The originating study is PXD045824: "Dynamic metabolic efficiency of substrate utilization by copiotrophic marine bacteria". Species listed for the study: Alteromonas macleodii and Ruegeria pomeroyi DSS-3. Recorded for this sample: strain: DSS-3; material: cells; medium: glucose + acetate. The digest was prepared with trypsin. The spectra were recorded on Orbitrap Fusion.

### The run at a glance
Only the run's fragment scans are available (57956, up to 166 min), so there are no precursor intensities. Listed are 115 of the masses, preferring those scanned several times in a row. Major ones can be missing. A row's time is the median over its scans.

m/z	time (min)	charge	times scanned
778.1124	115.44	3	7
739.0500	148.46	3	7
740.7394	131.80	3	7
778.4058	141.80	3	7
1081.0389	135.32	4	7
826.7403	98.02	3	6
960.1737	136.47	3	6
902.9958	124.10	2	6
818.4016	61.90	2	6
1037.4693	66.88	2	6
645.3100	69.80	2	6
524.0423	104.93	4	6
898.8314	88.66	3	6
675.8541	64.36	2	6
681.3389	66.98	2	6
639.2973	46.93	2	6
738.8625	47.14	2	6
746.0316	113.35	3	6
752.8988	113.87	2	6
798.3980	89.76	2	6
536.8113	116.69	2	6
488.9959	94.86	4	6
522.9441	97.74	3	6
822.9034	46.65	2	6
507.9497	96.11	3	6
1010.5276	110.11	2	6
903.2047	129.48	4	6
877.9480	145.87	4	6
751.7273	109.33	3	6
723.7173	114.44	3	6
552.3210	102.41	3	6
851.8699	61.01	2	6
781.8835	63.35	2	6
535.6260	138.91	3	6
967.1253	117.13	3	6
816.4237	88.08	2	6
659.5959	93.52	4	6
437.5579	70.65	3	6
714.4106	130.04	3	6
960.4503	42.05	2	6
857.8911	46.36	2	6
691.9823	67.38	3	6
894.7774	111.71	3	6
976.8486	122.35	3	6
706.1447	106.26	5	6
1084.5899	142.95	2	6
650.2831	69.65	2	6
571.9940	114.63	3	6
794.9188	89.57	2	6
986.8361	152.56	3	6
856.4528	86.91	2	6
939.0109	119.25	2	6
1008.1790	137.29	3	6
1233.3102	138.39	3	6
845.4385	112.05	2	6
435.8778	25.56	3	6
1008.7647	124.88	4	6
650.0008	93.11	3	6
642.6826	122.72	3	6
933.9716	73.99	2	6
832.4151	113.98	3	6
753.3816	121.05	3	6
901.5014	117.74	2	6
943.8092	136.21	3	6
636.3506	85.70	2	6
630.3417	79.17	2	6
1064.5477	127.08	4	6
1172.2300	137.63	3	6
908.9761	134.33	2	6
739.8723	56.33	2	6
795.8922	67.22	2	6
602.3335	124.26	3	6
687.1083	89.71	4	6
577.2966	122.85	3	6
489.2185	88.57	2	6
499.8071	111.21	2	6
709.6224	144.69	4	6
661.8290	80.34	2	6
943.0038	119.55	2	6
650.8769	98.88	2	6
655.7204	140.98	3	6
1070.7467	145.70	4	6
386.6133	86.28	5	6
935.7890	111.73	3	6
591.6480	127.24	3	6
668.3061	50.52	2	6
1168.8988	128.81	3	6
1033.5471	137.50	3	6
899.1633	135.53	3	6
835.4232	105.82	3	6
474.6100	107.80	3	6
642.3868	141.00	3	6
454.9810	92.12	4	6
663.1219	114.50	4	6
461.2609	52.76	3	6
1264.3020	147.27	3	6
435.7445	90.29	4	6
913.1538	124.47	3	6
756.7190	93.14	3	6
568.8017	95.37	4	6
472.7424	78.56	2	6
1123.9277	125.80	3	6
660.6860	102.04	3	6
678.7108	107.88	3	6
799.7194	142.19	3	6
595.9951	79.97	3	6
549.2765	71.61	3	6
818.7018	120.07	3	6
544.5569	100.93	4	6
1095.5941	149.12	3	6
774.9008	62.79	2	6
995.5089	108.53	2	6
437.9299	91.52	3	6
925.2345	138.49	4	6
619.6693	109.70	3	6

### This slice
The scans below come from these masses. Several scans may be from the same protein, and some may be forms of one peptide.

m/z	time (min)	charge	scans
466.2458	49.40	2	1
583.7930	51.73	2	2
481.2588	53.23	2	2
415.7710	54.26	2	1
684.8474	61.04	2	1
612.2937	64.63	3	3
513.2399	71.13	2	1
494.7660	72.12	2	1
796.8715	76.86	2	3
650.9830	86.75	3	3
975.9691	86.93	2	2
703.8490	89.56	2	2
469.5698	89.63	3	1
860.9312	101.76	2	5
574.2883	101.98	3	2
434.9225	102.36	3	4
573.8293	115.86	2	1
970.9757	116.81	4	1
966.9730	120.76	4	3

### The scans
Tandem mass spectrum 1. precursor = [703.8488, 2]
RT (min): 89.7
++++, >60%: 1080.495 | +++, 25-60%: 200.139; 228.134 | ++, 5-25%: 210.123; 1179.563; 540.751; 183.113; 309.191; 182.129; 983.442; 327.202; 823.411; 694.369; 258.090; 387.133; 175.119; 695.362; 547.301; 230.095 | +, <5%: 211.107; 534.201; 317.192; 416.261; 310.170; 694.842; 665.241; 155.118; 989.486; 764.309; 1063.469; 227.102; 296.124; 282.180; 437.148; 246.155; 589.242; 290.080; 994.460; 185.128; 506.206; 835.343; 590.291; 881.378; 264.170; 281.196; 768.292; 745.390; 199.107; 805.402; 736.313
Likeliest peptide: QVVPC(+57.02)EFMVAAR - high
From: Glucose-6-phosphate isomerase (pgi, Q5LRS9)
Explained peaks:
m/z 175.119: y1
m/z 200.139: a2
m/z 210.123: b2-18
m/z 211.107: b2-17
m/z 228.134: b2
m/z 230.095: internal PC(+57.02)-28
m/z 246.155: y2
m/z 258.090: internal PC(+57.02)
m/z 290.080: internal C(+57.02)E
m/z 309.191: b3-18
m/z 317.192: y3
m/z 327.202: b3
m/z 387.133: internal PC(+57.02)E
m/z 416.261: y4
m/z 437.148: internal C(+57.02)EF
m/z 534.201: internal PC(+57.02)EF
m/z 540.751: y9^2
m/z 547.301: y5
m/z 590.291: y10^2
m/z 665.241: internal PC(+57.02)EFM
m/z 694.369: y6
m/z 694.842: p-18^2
m/z 764.309: internal PC(+57.02)EFMV
m/z 805.402: y7-18
m/z 823.411: y7
m/z 983.442: y8
m/z 1063.469: y9-17
m/z 1080.495: y9
m/z 1179.563: y10

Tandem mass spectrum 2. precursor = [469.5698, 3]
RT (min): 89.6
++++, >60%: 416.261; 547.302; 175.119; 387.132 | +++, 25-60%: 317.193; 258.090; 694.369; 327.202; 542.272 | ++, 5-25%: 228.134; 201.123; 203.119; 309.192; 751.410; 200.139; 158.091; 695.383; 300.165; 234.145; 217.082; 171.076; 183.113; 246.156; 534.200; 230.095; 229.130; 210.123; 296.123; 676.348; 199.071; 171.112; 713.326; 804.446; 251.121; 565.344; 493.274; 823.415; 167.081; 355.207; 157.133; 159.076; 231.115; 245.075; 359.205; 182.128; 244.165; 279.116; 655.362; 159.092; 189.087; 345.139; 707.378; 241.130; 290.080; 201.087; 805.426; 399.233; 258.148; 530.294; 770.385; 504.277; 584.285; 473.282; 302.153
Same neutral mass as scan 1, in a different charge state and at about the same time. Shared peaks include that scan's b3, y1, y2, y3, y4, y5, y6 and y7.
Likeliest peptide: QVVPC(+57.02)EFMVAAR - high
From: Glucose-6-phosphate isomerase (pgi, Q5LRS9)
Explained peaks:
m/z 158.091: y1-17
m/z 171.112: internal VA
m/z 175.119: y1
m/z 200.139: a2
m/z 203.119: internal MV-28
m/z 210.123: b2-18
m/z 228.134: b2
m/z 229.130: y2-17
m/z 230.095: internal PC(+57.02)-28
m/z 231.115: internal MV
m/z 246.156: y2
m/z 251.121: internal FM-28
m/z 258.090: internal PC(+57.02)
m/z 279.116: internal FM
m/z 290.080: internal C(+57.02)E
m/z 300.165: y3-17
m/z 302.153: internal MVA
m/z 309.192: b3-18
m/z 317.193: y3
m/z 327.202: b3
m/z 387.132: internal PC(+57.02)E
m/z 399.233: y4-17
m/z 416.261: y4
m/z 534.200: internal PC(+57.02)EF
m/z 547.302: y5
m/z 584.285: b5
m/z 694.369: y6
m/z 713.326: b6
m/z 823.415: y7
Likely co-fragmented peptide: TRPPLADIGYFR, 3+, precursor 469.26. Ions: b3 355.207, y4 542.272, b5 565.344, b7 751.410, y6 770.385

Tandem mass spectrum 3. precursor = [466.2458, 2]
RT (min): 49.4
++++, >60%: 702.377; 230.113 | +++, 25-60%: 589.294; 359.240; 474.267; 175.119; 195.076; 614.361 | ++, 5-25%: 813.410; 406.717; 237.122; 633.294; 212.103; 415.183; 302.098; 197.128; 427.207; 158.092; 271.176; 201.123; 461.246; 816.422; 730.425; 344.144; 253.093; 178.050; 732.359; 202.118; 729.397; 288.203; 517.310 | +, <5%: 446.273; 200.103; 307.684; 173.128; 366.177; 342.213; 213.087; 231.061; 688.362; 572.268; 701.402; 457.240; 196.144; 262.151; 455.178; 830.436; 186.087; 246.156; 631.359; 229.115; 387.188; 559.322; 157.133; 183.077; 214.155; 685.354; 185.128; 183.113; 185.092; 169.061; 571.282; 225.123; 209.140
Likeliest peptide: TQIDDAIR - high
From: Glucose-6-phosphate isomerase (pgi, Q5LRS9)
Explained peaks:
m/z 157.133: internal AI-28
m/z 158.092: y1-17
m/z 175.119: y1
m/z 185.128: internal AI
m/z 202.118: a2
m/z 212.103: b2-18
m/z 213.087: b2-17
m/z 230.113: b2
m/z 231.061: internal DD
m/z 271.176: y2-17
m/z 288.203: y2
m/z 302.098: internal DDA
m/z 342.213: y3-17
m/z 344.144: internal IDD
m/z 359.240: y3
m/z 406.717: y7-18^2
m/z 415.183: internal IDDA
m/z 457.240: p-18^2
m/z 474.267: y4
m/z 571.282: y5-18
m/z 572.268: y5-17
m/z 589.294: y5
m/z 685.354: y6-17
m/z 702.377: y6
m/z 813.410: y7-17
m/z 830.436: y7
Likely co-fragmented peptide: ISDPASIAR, 2+, precursor 465.26. Ions: b2 201.123, y2 246.156, y4 446.273, y5 517.310, y6 614.361, y8 816.422

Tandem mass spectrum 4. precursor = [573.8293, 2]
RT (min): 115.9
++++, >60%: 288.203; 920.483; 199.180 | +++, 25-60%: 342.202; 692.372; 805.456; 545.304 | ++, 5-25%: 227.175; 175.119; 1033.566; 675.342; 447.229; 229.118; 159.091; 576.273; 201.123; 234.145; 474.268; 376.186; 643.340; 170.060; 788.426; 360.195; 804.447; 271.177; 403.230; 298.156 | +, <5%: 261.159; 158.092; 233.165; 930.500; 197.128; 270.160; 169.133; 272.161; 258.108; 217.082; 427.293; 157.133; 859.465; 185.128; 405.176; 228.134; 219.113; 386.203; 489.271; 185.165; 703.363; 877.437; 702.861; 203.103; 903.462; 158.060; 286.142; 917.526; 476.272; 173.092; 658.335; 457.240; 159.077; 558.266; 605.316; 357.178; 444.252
Likeliest peptide: ILDLFAADLR - high
From: Glucose-6-phosphate isomerase (pgi, Q5LRS9)
Explained peaks:
m/z 158.092: y1-17
m/z 175.119: y1
m/z 199.180: a2
m/z 201.123: internal LD-28
m/z 219.113: internal FA
m/z 227.175: b2
m/z 229.118: internal LD
m/z 233.165: internal LF-28
m/z 258.108: internal AAD
m/z 261.159: internal LF
m/z 271.177: y2-17
m/z 288.203: y2
m/z 342.202: b3
m/z 376.186: internal DLF
m/z 386.203: y3-17
m/z 403.230: y3
m/z 405.176: internal FAAD
m/z 457.240: y4-17
m/z 474.268: y4
m/z 489.271: internal LDLF
m/z 545.304: y5
m/z 675.342: y6-17
m/z 692.372: y6
m/z 788.426: y7-17
m/z 805.456: y7
m/z 903.462: y8-17
m/z 920.483: y8
m/z 1033.566: y9
Likely co-fragmented peptide: WKTDEAAIKAELESK, 3+, precursor 573.64. Ions: y2 234.145, y4 476.272, y5 605.316, y7 804.447, y8 917.526

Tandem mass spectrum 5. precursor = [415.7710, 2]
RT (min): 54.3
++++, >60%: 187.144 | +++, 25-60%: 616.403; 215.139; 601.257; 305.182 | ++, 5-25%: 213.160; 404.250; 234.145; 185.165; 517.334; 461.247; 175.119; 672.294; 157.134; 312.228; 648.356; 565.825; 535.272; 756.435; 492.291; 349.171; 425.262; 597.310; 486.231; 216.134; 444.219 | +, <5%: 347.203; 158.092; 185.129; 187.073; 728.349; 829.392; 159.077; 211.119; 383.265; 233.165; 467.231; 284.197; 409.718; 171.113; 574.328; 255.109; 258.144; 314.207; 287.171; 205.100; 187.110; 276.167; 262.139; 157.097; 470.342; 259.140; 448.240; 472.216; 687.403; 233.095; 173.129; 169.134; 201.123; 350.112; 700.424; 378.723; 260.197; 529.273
Likeliest peptide: TLVIVASK - high
From: Glucose-6-phosphate isomerase (pgi, Q5LRS9)
Explained peaks:
m/z 159.077: internal AS
m/z 171.113: internal VA
m/z 185.165: internal LV-28
m/z 187.144: a2
m/z 213.160: internal LV
m/z 215.139: b2
m/z 216.134: y2-18
m/z 234.145: y2
m/z 258.144: internal VAS
m/z 284.197: internal IVA
m/z 287.171: y3-18
m/z 305.182: y3
m/z 312.228: internal VIV
m/z 314.207: b3
m/z 383.265: internal VIVA
m/z 404.250: y4
m/z 517.334: y5
m/z 616.403: y6
Likely co-fragmented peptide: DRVDDALNATR, 3+, precursor 415.88. Ions: y1 175.119, y2 276.167, y3 347.203, y4 461.247, b4 486.231, y5 574.328, b5 601.257, b6 672.294

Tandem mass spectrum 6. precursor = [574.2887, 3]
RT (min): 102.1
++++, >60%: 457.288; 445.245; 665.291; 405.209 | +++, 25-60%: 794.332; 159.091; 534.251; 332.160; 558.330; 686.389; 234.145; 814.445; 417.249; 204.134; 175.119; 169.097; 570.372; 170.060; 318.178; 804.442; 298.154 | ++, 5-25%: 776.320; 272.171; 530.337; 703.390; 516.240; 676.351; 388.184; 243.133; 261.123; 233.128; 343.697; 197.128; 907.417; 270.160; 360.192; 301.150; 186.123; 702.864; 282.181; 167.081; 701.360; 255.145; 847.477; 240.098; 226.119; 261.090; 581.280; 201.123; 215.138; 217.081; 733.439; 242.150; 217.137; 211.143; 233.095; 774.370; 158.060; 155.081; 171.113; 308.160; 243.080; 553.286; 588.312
Likeliest peptide: LPAYLQQLEMESNGK - high
From: Glucose-6-phosphate isomerase (pgi, Q5LRS9)
Explained peaks:
m/z 186.123: y2-18
m/z 204.134: y2
m/z 211.143: b2
m/z 282.181: b3
m/z 301.150: y3-17
m/z 318.178: y3
m/z 332.160: internal PAY
m/z 388.184: y4-17
m/z 405.209: y4
m/z 417.249: a4
m/z 445.245: b4
m/z 516.240: y5-18
m/z 534.251: y5
m/z 558.330: b5
m/z 665.291: y6
m/z 686.389: b6
m/z 701.360: internal PAYLQQ
m/z 776.320: y7-18
m/z 794.332: y7
m/z 814.445: b7
m/z 907.417: y8
Likely co-fragmented peptide: APGAFAHPTVTEVHPYVMLNYLGKPR, 5+, precursor 573.90. Ions: b2 169.097, y1 175.119, b3 226.119, y2 272.171, y4 457.288, y5 570.372, y6 733.439, y7 847.477

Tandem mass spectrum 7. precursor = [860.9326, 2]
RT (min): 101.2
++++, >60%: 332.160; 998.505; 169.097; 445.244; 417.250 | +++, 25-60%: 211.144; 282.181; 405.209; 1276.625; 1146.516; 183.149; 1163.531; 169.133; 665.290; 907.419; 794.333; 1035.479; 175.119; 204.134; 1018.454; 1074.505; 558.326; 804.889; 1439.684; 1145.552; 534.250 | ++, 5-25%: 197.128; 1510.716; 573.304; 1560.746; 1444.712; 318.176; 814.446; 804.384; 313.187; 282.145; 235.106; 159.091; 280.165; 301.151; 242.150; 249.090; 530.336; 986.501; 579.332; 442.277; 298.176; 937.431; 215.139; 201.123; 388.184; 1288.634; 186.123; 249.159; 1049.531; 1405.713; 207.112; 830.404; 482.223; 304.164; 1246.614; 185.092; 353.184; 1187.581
Same neutral mass as scan 6, in a different charge state. Recurring here: scan 6's b7, y2, y3, y4, y5, y6, y7 and y8.
Likeliest peptide: LPAYLQQLEMESNGK - high
From: Glucose-6-phosphate isomerase (pgi, Q5LRS9)
Explained peaks:
m/z 169.097: internal PA
m/z 183.149: a2
m/z 186.123: y2-18
m/z 204.134: y2
m/z 207.112: internal AY-28
m/z 211.144: b2
m/z 235.106: internal AY
m/z 242.150: internal LQ
m/z 282.181: b3
m/z 301.151: y3-17
m/z 318.176: y3
m/z 332.160: internal PAY
m/z 388.184: y4-17
m/z 405.209: y4
m/z 417.250: a4
m/z 445.244: b4
m/z 530.336: a5
m/z 534.250: y5
m/z 558.326: b5
m/z 573.304: internal PAYLQ
m/z 665.290: y6
m/z 794.333: y7
m/z 804.384: y14^2
m/z 804.889: y14^2 iso1
m/z 814.446: b7
m/z 907.419: y8
m/z 1018.454: y9-17
m/z 1035.479: y9
m/z 1146.516: y10-17
m/z 1163.531: y10
m/z 1276.625: y11
m/z 1439.684: y12
m/z 1510.716: y13

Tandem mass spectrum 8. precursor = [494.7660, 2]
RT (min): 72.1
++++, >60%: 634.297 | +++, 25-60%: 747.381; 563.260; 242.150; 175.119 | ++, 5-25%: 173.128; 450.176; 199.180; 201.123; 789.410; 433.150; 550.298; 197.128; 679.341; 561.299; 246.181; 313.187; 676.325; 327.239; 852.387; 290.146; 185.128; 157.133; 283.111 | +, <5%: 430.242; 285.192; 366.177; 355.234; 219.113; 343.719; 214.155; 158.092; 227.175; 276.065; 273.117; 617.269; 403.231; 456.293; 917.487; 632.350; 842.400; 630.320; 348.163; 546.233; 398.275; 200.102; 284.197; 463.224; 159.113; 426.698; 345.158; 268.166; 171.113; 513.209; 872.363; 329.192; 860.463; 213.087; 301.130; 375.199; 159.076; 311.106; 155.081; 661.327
Likeliest peptide: AGLIALC(+57.02)DR - high
From: Glucose-6-phosphate isomerase (pgi, Q5LRS9)
Explained peaks:
m/z 157.133: internal IA-28
m/z 158.092: y1-17
m/z 171.113: internal GL
m/z 175.119: y1
m/z 185.128: internal IA
m/z 199.180: internal LI-28
m/z 214.155: a3
m/z 227.175: internal LI
m/z 242.150: b3
m/z 273.117: y2-17
m/z 276.065: internal C(+57.02)D
m/z 284.197: internal GLI
m/z 290.146: y2
m/z 327.239: a4
m/z 345.158: internal ALC(+57.02)
m/z 355.234: b4
m/z 433.150: y3-17
m/z 450.176: y3
m/z 546.233: y4-17
m/z 563.260: y4
m/z 617.269: y5-17
m/z 634.297: y5
m/z 747.381: y6
m/z 860.463: y7
m/z 917.487: y8

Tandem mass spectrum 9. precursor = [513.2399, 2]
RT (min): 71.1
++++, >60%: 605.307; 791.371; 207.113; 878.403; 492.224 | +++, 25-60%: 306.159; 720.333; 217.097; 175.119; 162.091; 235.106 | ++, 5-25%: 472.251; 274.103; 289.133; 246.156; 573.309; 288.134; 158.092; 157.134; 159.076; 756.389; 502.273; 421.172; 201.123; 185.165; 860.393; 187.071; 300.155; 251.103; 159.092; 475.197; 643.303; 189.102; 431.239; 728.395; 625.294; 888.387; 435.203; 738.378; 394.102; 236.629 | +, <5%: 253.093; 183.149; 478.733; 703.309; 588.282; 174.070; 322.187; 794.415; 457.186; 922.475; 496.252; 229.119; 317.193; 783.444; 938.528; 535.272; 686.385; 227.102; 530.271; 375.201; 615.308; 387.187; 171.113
Likeliest peptide: FSADLGEMR - high
From: Glucose-6-phosphate isomerase (pgi, Q5LRS9)
Explained peaks:
m/z 158.092: y1-17
m/z 159.076: internal SA
m/z 171.113: internal LG
m/z 175.119: y1
m/z 187.071: internal AD
m/z 201.123: internal DL-28
m/z 207.113: a2
m/z 217.097: b2-18
m/z 229.119: internal DL
m/z 235.106: b2
m/z 274.103: internal SAD
m/z 288.134: b3-18
m/z 289.133: y2-17
m/z 300.155: internal ADL
m/z 306.159: y2
m/z 387.187: y7-18^2
m/z 421.172: b4
m/z 435.203: y3
m/z 475.197: y4-17
m/z 492.224: y4
m/z 588.282: y5-17
m/z 605.307: y5
m/z 703.309: y6-17
m/z 791.371: y7
m/z 860.393: y8-18
m/z 878.403: y8

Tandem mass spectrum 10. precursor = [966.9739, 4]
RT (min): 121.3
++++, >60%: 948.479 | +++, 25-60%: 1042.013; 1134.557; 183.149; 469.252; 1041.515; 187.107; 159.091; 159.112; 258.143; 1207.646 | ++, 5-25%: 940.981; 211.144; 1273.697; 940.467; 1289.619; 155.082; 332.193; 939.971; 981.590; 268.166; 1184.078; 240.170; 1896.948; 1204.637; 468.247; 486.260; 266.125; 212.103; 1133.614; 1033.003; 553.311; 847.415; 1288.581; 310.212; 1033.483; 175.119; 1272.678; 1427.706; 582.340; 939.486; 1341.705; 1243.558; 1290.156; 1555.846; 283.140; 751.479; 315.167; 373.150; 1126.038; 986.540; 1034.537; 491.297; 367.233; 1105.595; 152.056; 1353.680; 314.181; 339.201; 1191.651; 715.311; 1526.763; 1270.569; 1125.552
Likeliest peptide: SVAMDGTALDQAAGPIVWGEPGTNGQHAFYQLIHQGK - fairly high
From: Glucose-6-phosphate isomerase (pgi, Q5LRS9)
Explained peaks:
m/z 155.082: internal GP
m/z 159.091: immonium W
m/z 159.112: a2
m/z 183.149: internal PI-28
m/z 187.107: b2
m/z 211.144: internal PI
m/z 258.143: b3
m/z 266.125: internal QH
m/z 268.166: internal GPI
m/z 310.212: internal PIV
m/z 314.181: y3-18
m/z 315.167: y3-17
m/z 332.193: y3
m/z 339.201: internal AGPI
m/z 367.233: internal GPIV
m/z 373.150: internal WGE
m/z 469.252: y4
m/z 553.311: internal PIVWG
m/z 582.340: y5
m/z 715.311: b8-18
m/z 939.486: y17-18^2
m/z 939.971: y17-17^2
m/z 940.467: y17-17^2 iso1
m/z 948.479: y17^2
m/z 986.540: y8
m/z 1033.003: y19-17^2
m/z 1041.515: y19^2
m/z 1042.013: y19^2 iso1
m/z 1125.552: y20-18^2
m/z 1126.038: y20-17^2
m/z 1133.614: y9
m/z 1134.557: y20^2
m/z 1184.078: y21^2
m/z 1204.637: y10
m/z 1270.569: b14-18
m/z 1288.581: b14
m/z 1341.705: y11
m/z 1526.763: y13

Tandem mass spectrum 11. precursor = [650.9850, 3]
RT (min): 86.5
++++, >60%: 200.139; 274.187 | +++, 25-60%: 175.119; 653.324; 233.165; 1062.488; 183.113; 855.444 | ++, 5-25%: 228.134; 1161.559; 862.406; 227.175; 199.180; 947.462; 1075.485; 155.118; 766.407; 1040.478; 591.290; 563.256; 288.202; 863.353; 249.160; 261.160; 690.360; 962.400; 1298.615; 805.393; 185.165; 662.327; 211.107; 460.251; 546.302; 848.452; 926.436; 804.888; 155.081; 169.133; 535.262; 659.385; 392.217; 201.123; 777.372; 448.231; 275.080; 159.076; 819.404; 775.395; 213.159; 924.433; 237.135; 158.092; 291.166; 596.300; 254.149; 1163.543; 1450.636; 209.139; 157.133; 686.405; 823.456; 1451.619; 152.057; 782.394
Likeliest peptide: NLDGGPVHVDGAEVMADVR - high
From: Glucose-6-phosphate isomerase (pgi, Q5LRS9)
Explained peaks:
m/z 155.081: internal GP
m/z 158.092: y1-17
m/z 175.119: y1
m/z 200.139: a2
m/z 209.139: internal VH-28
m/z 211.107: b2-17
m/z 228.134: b2
m/z 237.135: internal VH
m/z 254.149: internal GPV
m/z 274.187: y2
m/z 460.251: y4
m/z 591.290: y5
m/z 653.324: b7
m/z 690.360: y6
m/z 804.888: y16^2
m/z 805.393: y16^2 iso1
m/z 819.404: y7
m/z 862.406: y17^2
m/z 947.462: y9
m/z 1062.488: y10
m/z 1161.559: y11
m/z 1298.615: y12

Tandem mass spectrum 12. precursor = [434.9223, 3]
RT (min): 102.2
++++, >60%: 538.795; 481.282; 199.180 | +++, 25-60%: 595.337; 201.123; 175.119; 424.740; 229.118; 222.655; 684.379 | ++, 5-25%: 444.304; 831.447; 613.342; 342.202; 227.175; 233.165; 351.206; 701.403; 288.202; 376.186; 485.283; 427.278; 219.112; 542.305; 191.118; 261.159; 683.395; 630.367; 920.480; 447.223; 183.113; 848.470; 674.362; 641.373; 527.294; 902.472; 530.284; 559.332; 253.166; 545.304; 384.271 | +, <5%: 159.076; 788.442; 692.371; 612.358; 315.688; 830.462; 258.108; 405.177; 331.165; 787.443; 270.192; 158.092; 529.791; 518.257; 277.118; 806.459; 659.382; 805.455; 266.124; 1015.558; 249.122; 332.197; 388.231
Compared with scan 4, the neutral mass is about 156.10 Da heavier. Shared peaks include that scan's b2, b3 and y1. Shifted by that mass: that scan's y2 to 444.304 (y3 here), y3 to 559.332 (y4 here), y4 to 630.367 (y5 here), y5 to 701.403 (y6 here), y6 to 848.470 (y7 here).
Likeliest peptide: ILDLFAADLRR - high
From: Glucose-6-phosphate isomerase (pgi, Q5LRS9)
Explained peaks:
m/z 158.092: y1-17
m/z 175.119: y1
m/z 191.118: internal FA-28
m/z 199.180: a2
m/z 201.123: internal LD-28
m/z 219.112: internal FA
m/z 222.655: y3^2
m/z 227.175: b2
m/z 229.118: internal LD
m/z 233.165: internal LF-28
m/z 258.108: internal AAD
m/z 261.159: internal LF
m/z 270.192: internal LR
m/z 315.688: y5^2
m/z 332.197: internal LFA
m/z 342.202: b3
m/z 351.206: y6^2
m/z 376.186: internal DLF
m/z 405.177: internal FAAD
m/z 424.740: y7^2
m/z 427.278: y3-17
m/z 444.304: y3
m/z 447.223: internal DLFA
m/z 481.282: y8^2
m/z 529.791: y9-18^2
m/z 530.284: y9-17^2
m/z 538.795: y9^2
m/z 542.305: y4-17
m/z 559.332: y4
m/z 595.337: y10^2
m/z 612.358: y5-18
m/z 613.342: y5-17
m/z 630.367: y5
m/z 683.395: y6-18
m/z 684.379: y6-17
m/z 701.403: y6
m/z 830.462: y7-18
m/z 831.447: y7-17
m/z 848.470: y7

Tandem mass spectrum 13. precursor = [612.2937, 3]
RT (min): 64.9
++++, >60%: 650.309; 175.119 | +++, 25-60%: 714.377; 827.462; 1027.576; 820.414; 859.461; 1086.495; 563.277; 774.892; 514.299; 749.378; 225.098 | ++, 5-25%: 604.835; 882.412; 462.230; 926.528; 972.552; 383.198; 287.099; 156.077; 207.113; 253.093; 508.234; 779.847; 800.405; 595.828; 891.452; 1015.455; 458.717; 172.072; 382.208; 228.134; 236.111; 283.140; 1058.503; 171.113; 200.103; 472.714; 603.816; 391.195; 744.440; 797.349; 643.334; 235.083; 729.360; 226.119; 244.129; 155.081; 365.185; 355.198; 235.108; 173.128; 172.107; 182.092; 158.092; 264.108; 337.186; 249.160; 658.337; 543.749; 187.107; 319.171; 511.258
Likeliest peptide: GGGDPERQFAAVSTATDR - high
From: Glucose-6-phosphate isomerase (pgi, Q5LRS9)
Explained peaks:
m/z 158.092: y1-17
m/z 172.072: b3
m/z 175.119: y1
m/z 287.099: b4
m/z 391.195: y3
m/z 462.230: y4
m/z 472.714: b9^2
m/z 508.234: b10^2
m/z 511.258: internal PERQ
m/z 543.749: b11^2
m/z 563.277: y5
m/z 650.309: y6
m/z 749.378: y7
m/z 774.892: y14^2
m/z 797.349: b8
m/z 820.414: y8
m/z 891.452: y9
m/z 1015.455: b10
m/z 1058.503: a11
m/z 1086.495: b11

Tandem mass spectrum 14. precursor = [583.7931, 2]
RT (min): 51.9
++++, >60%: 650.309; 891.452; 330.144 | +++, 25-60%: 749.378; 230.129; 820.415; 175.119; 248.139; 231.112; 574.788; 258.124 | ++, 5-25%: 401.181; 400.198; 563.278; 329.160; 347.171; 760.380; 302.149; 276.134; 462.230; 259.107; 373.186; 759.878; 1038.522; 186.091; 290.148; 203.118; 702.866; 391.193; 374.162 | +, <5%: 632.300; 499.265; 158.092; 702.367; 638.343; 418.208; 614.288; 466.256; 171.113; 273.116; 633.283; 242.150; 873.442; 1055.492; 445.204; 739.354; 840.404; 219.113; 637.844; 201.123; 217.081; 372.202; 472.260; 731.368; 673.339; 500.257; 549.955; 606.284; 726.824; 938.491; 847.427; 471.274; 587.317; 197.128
Compared with scan 13, this peptide measures about 668.29 Da lighter. The peaks in common include scan 13's y1, y3, y4, y5, y6, y7, y8 and y9. Moved by the same mass: scan 13's b10 to 347.171 (b3 here), b11 to 418.208 (b4 here).
Likeliest peptide: QFAAVSTATDR - high
From: Glucose-6-phosphate isomerase (pgi, Q5LRS9)
Explained peaks:
m/z 158.092: y1-17
m/z 171.113: internal AV
m/z 175.119: y1
m/z 217.081: internal TD
m/z 219.113: internal FA
m/z 242.150: internal AAV
m/z 248.139: a2
m/z 258.124: b2-18
m/z 259.107: b2-17
m/z 273.116: y2-17
m/z 276.134: b2
m/z 290.148: y2
m/z 329.160: b3-18
m/z 330.144: b3-17
m/z 347.171: b3
m/z 373.186: y3-18
m/z 391.193: y3
m/z 400.198: b4-18
m/z 401.181: b4-17
m/z 418.208: b4
m/z 445.204: y4-17
m/z 462.230: y4
m/z 499.265: b5-18
m/z 563.278: y5
m/z 574.788: p-18^2
m/z 632.300: y6-18
m/z 633.283: y6-17
m/z 650.309: y6
m/z 731.368: y7-18
m/z 749.378: y7
m/z 820.415: y8
m/z 873.442: y9-18
m/z 891.452: y9
m/z 1038.522: y10

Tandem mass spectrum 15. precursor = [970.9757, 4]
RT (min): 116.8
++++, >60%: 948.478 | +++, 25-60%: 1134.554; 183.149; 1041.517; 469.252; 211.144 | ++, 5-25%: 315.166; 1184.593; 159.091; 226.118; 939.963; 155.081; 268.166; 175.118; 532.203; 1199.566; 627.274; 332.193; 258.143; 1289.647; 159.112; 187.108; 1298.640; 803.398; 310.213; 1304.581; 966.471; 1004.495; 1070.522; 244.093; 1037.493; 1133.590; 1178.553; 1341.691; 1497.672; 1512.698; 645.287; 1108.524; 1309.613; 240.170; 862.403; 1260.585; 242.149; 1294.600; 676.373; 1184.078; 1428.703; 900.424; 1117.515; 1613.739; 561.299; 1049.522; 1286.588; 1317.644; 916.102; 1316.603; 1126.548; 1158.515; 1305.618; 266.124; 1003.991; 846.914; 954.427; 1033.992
Relative to scan 10, the neutral mass is about 16.01 Da heavier. Shared peaks include that scan's y3, y4, y9, y11, y17^2, y19^2, y20^2 and y21^2. Moved by the same mass: scan 10's b14 to 1304.581.
Likeliest peptide: SVAM(+15.99)DGTALDQAAGPIVWGEPGTNGQHAFYQLIHQGK - fairly high
From: Glucose-6-phosphate isomerase (pgi, Q5LRS9)
Explained peaks:
m/z 155.081: internal GP
m/z 159.091: immonium W
m/z 159.112: a2
m/z 183.149: internal PI-28
m/z 187.108: b2
m/z 211.144: internal PI
m/z 226.118: internal AGP
m/z 242.149: internal QL
m/z 244.093: internal DQ
m/z 258.143: b3
m/z 266.124: internal QH
m/z 268.166: internal GPI
m/z 310.213: internal PIV
m/z 315.166: y3-17
m/z 332.193: y3
m/z 469.252: y4
m/z 862.403: b9
m/z 939.963: y17-17^2
m/z 948.478: y17^2
m/z 966.471: p-18^4
m/z 1003.991: y18-18^2
m/z 1004.495: y18-17^2
m/z 1041.517: y19^2
m/z 1133.590: y9
m/z 1134.554: y20^2
m/z 1158.515: b12-18
m/z 1184.078: y21^2
m/z 1286.588: b14-18
m/z 1304.581: b14
m/z 1317.644: y24^2
m/z 1341.691: y11
m/z 1497.672: b16-17

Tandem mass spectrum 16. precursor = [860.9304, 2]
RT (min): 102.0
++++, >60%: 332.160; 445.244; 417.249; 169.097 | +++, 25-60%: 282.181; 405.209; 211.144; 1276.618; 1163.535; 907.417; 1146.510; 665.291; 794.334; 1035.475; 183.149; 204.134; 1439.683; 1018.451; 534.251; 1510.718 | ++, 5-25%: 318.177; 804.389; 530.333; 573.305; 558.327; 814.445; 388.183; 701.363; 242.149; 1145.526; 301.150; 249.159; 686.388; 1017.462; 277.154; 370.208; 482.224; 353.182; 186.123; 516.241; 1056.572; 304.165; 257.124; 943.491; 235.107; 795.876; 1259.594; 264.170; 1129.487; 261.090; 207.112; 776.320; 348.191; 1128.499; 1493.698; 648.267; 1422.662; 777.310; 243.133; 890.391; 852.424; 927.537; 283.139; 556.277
The same neutral mass as scan 6, at another charge and at about the same time. The peaks in common include that scan's b7, y2, y3, y4, y5, y6, y7 and y8.
Likeliest peptide: LPAYLQQLEMESNGK - high
From: Glucose-6-phosphate isomerase (pgi, Q5LRS9)
Explained peaks:
m/z 169.097: internal PA
m/z 183.149: a2
m/z 186.123: y2-18
m/z 204.134: y2
m/z 207.112: internal AY-28
m/z 211.144: b2
m/z 235.107: internal AY
m/z 242.149: internal LQ
m/z 243.133: internal LE
m/z 249.159: internal YL-28
m/z 257.124: internal QQ
m/z 261.090: internal EM
m/z 264.170: b3-18
m/z 277.154: internal YL
m/z 282.181: b3
m/z 301.150: y3-17
m/z 318.177: y3
m/z 332.160: internal PAY
m/z 348.191: internal AYL
m/z 370.208: internal LQQ
m/z 388.183: y4-17
m/z 405.209: y4
m/z 417.249: a4
m/z 445.244: b4
m/z 516.241: y5-18
m/z 530.333: a5
m/z 534.251: y5
m/z 558.327: b5
m/z 573.305: internal PAYLQ
m/z 648.267: y6-17
m/z 665.291: y6
m/z 686.388: b6
m/z 701.363: internal PAYLQQ
m/z 776.320: y7-18
m/z 777.310: y7-17
m/z 794.334: y7
m/z 795.876: y14-17^2
m/z 804.389: y14^2
m/z 814.445: b7
m/z 852.424: p-17^2
m/z 890.391: y8-17
m/z 907.417: y8
m/z 927.537: b8
m/z 1017.462: y9-18
m/z 1018.451: y9-17
m/z 1035.475: y9
m/z 1056.572: b9
m/z 1145.526: y10-18
m/z 1146.510: y10-17
m/z 1163.535: y10
m/z 1259.594: y11-17
m/z 1276.618: y11
m/z 1422.662: y12-17
m/z 1439.683: y12
m/z 1493.698: y13-17
m/z 1510.718: y13

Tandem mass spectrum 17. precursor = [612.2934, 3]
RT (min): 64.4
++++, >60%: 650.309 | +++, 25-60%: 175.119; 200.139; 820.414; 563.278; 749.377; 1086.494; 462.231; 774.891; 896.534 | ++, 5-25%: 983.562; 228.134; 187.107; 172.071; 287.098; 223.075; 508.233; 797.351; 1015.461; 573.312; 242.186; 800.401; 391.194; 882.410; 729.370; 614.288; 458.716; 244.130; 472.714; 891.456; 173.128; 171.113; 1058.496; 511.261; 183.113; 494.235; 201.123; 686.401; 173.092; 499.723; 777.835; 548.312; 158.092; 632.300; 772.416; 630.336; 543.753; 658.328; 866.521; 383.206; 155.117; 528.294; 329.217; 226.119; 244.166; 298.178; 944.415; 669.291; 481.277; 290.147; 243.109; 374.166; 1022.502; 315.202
Same precursor as scan 13. The peaks in common include that scan's y3, y4, y5, y6, y7, y8, y9 and y14^2.
Likeliest peptide: GGGDPERQFAAVSTATDR - high
From: Glucose-6-phosphate isomerase (pgi, Q5LRS9)
Explained peaks:
m/z 158.092: y1-17
m/z 171.113: internal AV
m/z 172.071: b3
m/z 173.092: internal TA
m/z 175.119: y1
m/z 187.107: internal VS
m/z 287.098: b4
m/z 290.147: y2
m/z 374.166: y3-17
m/z 383.206: internal PER
m/z 391.194: y3
m/z 462.231: y4
m/z 472.714: b9^2
m/z 499.723: b10-17^2
m/z 508.233: b10^2
m/z 511.261: internal PERQ
m/z 543.753: b11^2
m/z 563.278: y5
m/z 632.300: y6-18
m/z 650.309: y6
m/z 658.328: internal PERQF
m/z 669.291: b7
m/z 729.370: internal PERQFA
m/z 749.377: y7
m/z 774.891: y14^2
m/z 797.351: b8
m/z 820.414: y8
m/z 891.456: y9
m/z 944.415: b9
m/z 1015.461: b10
m/z 1058.496: a11
m/z 1086.494: b11
Likely co-fragmented peptide: LKSPLIGINNR, 2+, precursor 612.87. Ions: b2 242.186, b3 329.217, y5 573.312, y8 896.534, y9 983.562

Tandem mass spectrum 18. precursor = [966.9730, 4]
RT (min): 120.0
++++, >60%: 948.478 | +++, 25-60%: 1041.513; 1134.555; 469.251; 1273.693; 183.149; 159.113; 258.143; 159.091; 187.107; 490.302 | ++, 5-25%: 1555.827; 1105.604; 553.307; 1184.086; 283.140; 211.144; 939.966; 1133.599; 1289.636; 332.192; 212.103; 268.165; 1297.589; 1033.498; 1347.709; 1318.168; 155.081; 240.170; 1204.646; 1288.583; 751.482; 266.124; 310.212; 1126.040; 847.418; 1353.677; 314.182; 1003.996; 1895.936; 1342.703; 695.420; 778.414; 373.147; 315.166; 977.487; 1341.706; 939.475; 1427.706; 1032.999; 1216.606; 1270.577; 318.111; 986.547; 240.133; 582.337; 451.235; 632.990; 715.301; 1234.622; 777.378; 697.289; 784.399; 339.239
Same precursor as scan 10. Recurring here: that scan's y8, y9, y10, y11, y17^2, y19^2, y20^2 and y21^2.
Likeliest peptide: SVAMDGTALDQAAGPIVWGEPGTNGQHAFYQLIHQGK - fairly high
From: Glucose-6-phosphate isomerase (pgi, Q5LRS9)
Explained peaks:
m/z 155.081: internal GP
m/z 159.091: immonium W
m/z 159.113: a2
m/z 183.149: internal PI-28
m/z 187.107: b2
m/z 211.144: internal PI
m/z 240.133: b3-18
m/z 258.143: b3
m/z 266.124: internal QH
m/z 268.165: internal GPI
m/z 310.212: internal PIV
m/z 314.182: y3-18
m/z 315.166: y3-17
m/z 318.111: internal AMD
m/z 332.192: y3
m/z 469.251: y4
m/z 582.337: y5
m/z 695.420: y6
m/z 715.301: b8-18
m/z 939.475: y17-18^2
m/z 939.966: y17-17^2
m/z 948.478: y17^2
m/z 986.547: y8
m/z 1003.996: y18-18^2
m/z 1032.999: y19-17^2
m/z 1033.498: y19-17^2 iso1
m/z 1041.513: y19^2
m/z 1126.040: y20-17^2
m/z 1133.599: y9
m/z 1134.555: y20^2
m/z 1184.086: y21^2
m/z 1204.646: y10
m/z 1270.577: b14-18
m/z 1288.583: b14
m/z 1341.706: y11
m/z 1342.703: y11 iso1
m/z 1895.936: y17

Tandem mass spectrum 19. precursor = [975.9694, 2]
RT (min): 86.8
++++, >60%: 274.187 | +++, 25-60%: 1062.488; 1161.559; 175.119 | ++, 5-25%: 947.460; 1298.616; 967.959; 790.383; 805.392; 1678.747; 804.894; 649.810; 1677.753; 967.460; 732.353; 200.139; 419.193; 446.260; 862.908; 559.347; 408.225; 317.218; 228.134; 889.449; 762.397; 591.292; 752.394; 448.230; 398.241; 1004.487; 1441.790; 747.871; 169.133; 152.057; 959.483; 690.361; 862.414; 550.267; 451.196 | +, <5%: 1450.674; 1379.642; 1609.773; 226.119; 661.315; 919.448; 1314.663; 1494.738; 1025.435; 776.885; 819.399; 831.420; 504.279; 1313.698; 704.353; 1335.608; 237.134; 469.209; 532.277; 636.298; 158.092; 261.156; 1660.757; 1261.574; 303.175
Same neutral mass as scan 11, at another charge and at about the same time. Shared peaks include scan 11's y6, y7, y9, y10, y11, y12, y16^2 and y17^2.
Likeliest peptide: NLDGGPVHVDGAEVMADVR - high
From: Glucose-6-phosphate isomerase (pgi, Q5LRS9)
Explained peaks:
m/z 158.092: y1-17
m/z 175.119: y1
m/z 200.139: a2
m/z 228.134: b2
m/z 237.134: internal VH
m/z 274.187: y2
m/z 591.292: y5
m/z 636.298: b7-17
m/z 649.810: y12^2
m/z 690.361: y6
m/z 747.871: y14^2
m/z 790.383: b8
m/z 804.894: y16^2
m/z 805.392: y16^2 iso1
m/z 819.399: y7
m/z 862.414: y17^2
m/z 862.908: y17^2 iso1
m/z 889.449: b9
m/z 947.460: y9
m/z 967.460: p-17^2
m/z 967.959: p-17^2 iso1
m/z 1004.487: b10
m/z 1062.488: y10
m/z 1161.559: y11
m/z 1261.574: b13
m/z 1298.616: y12
m/z 1494.738: y14
m/z 1677.753: b17
m/z 1678.747: b17 iso1

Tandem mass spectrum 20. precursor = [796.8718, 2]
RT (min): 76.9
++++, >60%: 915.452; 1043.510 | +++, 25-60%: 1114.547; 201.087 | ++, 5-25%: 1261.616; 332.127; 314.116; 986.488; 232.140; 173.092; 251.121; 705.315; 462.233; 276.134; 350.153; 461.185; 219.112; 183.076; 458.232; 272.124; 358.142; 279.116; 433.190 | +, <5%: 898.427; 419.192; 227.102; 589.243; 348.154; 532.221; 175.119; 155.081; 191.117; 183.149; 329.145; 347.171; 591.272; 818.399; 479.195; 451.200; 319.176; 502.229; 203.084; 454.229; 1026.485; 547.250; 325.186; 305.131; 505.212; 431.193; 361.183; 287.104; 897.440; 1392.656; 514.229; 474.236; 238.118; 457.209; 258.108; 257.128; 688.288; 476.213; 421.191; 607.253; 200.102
Likeliest peptide: EAMFAGAPINETEGR - high
From: Glucose-6-phosphate isomerase (pgi, Q5LRS9)
Explained peaks:
m/z 173.092: a2
m/z 175.119: y1
m/z 183.076: b2-18
m/z 191.117: internal FA-28
m/z 200.102: internal AGA
m/z 201.087: b2
m/z 203.084: internal AM
m/z 219.112: internal FA
m/z 232.140: y2
m/z 251.121: internal MF-28
m/z 276.134: internal FAG
m/z 279.116: internal MF
m/z 314.116: b3-18
m/z 325.186: internal PIN
m/z 332.127: b3
m/z 347.171: internal FAGA
m/z 350.153: internal AMF
m/z 361.183: y3
m/z 421.191: internal AMFA
m/z 451.200: a4
m/z 454.229: internal PINE
m/z 458.232: y8^2
m/z 461.185: b4-18
m/z 462.233: y4
m/z 479.195: b4
m/z 532.221: b5-18
m/z 589.243: b6-18
m/z 591.272: y5
m/z 607.253: b6
m/z 688.288: y6-17
m/z 705.315: y6
m/z 818.399: y7
m/z 897.440: y8-18
m/z 898.427: y8-17
m/z 915.452: y8
m/z 986.488: y9
m/z 1026.485: y10-17
m/z 1043.510: y10
m/z 1114.547: y11
m/z 1261.616: y12
m/z 1392.656: y13

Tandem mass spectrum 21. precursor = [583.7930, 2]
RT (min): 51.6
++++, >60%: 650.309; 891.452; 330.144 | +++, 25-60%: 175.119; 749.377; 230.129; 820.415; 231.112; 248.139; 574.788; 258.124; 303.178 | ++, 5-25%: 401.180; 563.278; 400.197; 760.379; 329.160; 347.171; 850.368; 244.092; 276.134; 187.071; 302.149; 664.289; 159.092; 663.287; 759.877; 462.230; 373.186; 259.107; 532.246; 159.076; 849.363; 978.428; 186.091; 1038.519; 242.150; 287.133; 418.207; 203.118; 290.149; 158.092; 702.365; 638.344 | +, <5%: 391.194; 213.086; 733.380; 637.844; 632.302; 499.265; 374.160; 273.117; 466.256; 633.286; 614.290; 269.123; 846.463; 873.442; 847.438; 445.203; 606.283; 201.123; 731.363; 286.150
Same precursor as scan 14 and at about the same time. The peaks in common include that scan's y3, y4, y5, y6, y7, y8, y9 and y10.
Likeliest peptide: QFAAVSTATDR - high
From: Glucose-6-phosphate isomerase (pgi, Q5LRS9)
Explained peaks:
m/z 158.092: y1-17
m/z 175.119: y1
m/z 242.150: internal AAV
m/z 248.139: a2
m/z 258.124: b2-18
m/z 259.107: b2-17
m/z 273.117: y2-17
m/z 276.134: b2
m/z 290.149: internal FAA
m/z 329.160: b3-18
m/z 330.144: b3-17
m/z 347.171: b3
m/z 373.186: y3-18
m/z 391.194: y3
m/z 400.197: b4-18
m/z 401.180: b4-17
m/z 418.207: b4
m/z 445.203: y4-17
m/z 462.230: y4
m/z 499.265: b5-18
m/z 563.278: y5
m/z 574.788: p-18^2
m/z 632.302: y6-18
m/z 633.286: y6-17
m/z 650.309: y6
m/z 731.363: y7-18
m/z 749.377: y7
m/z 820.415: y8
m/z 873.442: y9-18
m/z 891.452: y9
m/z 1038.519: y10
Likely co-fragmented peptide: GEGAWMNDQR, 2+, precursor 582.25. Ions: b2 187.071, b3 244.092, y2 303.178, y4 532.246, y5 663.287, y6 849.363

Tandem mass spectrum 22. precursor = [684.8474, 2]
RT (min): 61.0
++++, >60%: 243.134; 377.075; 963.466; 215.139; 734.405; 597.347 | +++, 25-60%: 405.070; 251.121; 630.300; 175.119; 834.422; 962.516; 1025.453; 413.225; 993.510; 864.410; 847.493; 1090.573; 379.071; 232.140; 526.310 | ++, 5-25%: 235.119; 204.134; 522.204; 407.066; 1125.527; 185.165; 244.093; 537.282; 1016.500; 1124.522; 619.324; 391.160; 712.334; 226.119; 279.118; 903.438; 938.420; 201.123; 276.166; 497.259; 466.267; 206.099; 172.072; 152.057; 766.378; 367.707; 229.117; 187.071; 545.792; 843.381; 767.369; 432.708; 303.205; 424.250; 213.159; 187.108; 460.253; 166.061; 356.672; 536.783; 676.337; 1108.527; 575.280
Likeliest peptide: MFQDLHALHTR - high
From: Glucose-6-phosphate isomerase (pgi, Q5LRS9)
Explained peaks:
m/z 175.119: y1
m/z 251.121: a2
m/z 276.166: y2
m/z 279.118: b2
m/z 367.707: y6^2
m/z 391.160: internal FQD
m/z 413.225: y3
m/z 424.250: y7^2
m/z 522.204: b4
m/z 526.310: y4
m/z 536.783: y9-18^2
m/z 537.282: y9-17^2
m/z 545.792: y9^2
m/z 597.347: y5
m/z 619.324: y10^2
m/z 676.337: p-17^2
m/z 734.405: y6
m/z 843.381: b7
m/z 847.493: y7
m/z 962.516: y8
m/z 1090.573: y9
Likely co-fragmented peptide: IEVSGDANDYVGK, 2+, precursor 683.83. Ions: y2 204.134, b2 243.134, y3 303.205, y4 466.267, y7 766.378, y9 938.420, y10 1025.453, y11 1124.522

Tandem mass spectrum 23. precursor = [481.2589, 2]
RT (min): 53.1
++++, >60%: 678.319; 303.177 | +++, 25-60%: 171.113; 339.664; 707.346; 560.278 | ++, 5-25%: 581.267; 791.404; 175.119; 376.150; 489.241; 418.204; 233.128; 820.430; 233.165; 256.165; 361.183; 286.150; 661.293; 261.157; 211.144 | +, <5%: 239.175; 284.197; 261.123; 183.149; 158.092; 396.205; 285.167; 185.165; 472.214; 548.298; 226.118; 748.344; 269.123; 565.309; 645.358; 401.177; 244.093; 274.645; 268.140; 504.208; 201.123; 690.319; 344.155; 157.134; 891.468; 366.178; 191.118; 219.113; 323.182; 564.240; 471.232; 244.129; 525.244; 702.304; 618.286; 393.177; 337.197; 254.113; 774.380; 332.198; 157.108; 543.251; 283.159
Likeliest peptide: AVLPYDQR - high
From: Glucose-6-phosphate isomerase (pgi, Q5LRS9)
Explained peaks:
m/z 157.108: y1-18
m/z 158.092: y1-17
m/z 171.113: b2
m/z 175.119: y1
m/z 183.149: internal LP-28
m/z 211.144: internal LP
m/z 233.128: internal PY-28
m/z 244.093: internal DQ
m/z 261.123: internal PY
m/z 284.197: b3
m/z 285.167: y2-18
m/z 286.150: y2-17
m/z 303.177: y2
m/z 339.664: y5^2
m/z 376.150: internal PYD
m/z 396.205: y6^2
m/z 401.177: y3-17
m/z 418.204: y3
m/z 504.208: internal PYDQ
m/z 564.240: y4-17
m/z 581.267: y4
m/z 661.293: y5-17
m/z 678.319: y5
m/z 774.380: y6-17
m/z 791.404: y6

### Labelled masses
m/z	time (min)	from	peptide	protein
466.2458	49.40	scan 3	TQIDDAIR	pgi
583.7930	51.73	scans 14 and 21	QFAAVSTATDR	pgi
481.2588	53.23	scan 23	AVLPYDQR	pgi
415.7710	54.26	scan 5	TLVIVASK	pgi
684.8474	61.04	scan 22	MFQDLHALHTR	pgi
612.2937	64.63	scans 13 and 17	GGGDPERQFAAVSTATDR	pgi
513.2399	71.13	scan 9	FSADLGEMR	pgi
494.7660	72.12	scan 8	AGLIALC(+57.02)DR	pgi
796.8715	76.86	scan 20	EAMFAGAPINETEGR	pgi
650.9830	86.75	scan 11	NLDGGPVHVDGAEVMADVR	pgi
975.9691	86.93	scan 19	NLDGGPVHVDGAEVMADVR	pgi
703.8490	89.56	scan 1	QVVPC(+57.02)EFMVAAR	pgi
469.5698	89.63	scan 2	QVVPC(+57.02)EFMVAAR	pgi
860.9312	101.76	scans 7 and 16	LPAYLQQLEMESNGK	pgi
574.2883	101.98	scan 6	LPAYLQQLEMESNGK	pgi
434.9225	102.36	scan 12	ILDLFAADLRR	pgi
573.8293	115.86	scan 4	ILDLFAADLR	pgi
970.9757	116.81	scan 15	SVAM(+15.99)DGTALDQAAGPIVWGEPGTNGQHAFYQLIHQGK	pgi
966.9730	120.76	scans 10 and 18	SVAMDGTALDQAAGPIVWGEPGTNGQHAFYQLIHQGK	pgi

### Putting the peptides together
- Scans 1, 2, 3, 4, 5, 6, 7, 8, 9, 10, 11, 12, 13, 14, 15, 16, 17, 18, 19, 20, 21, 22 and 23: 15 peptides of Glucose-6-phosphate isomerase (pgi, Q5LRS9). These scans cover residues 1-11, 17-27, 31-39, 45-61, 69-83, 92-110, 189-196, 217-234, 319-326 and 330-393 of its 539 residues.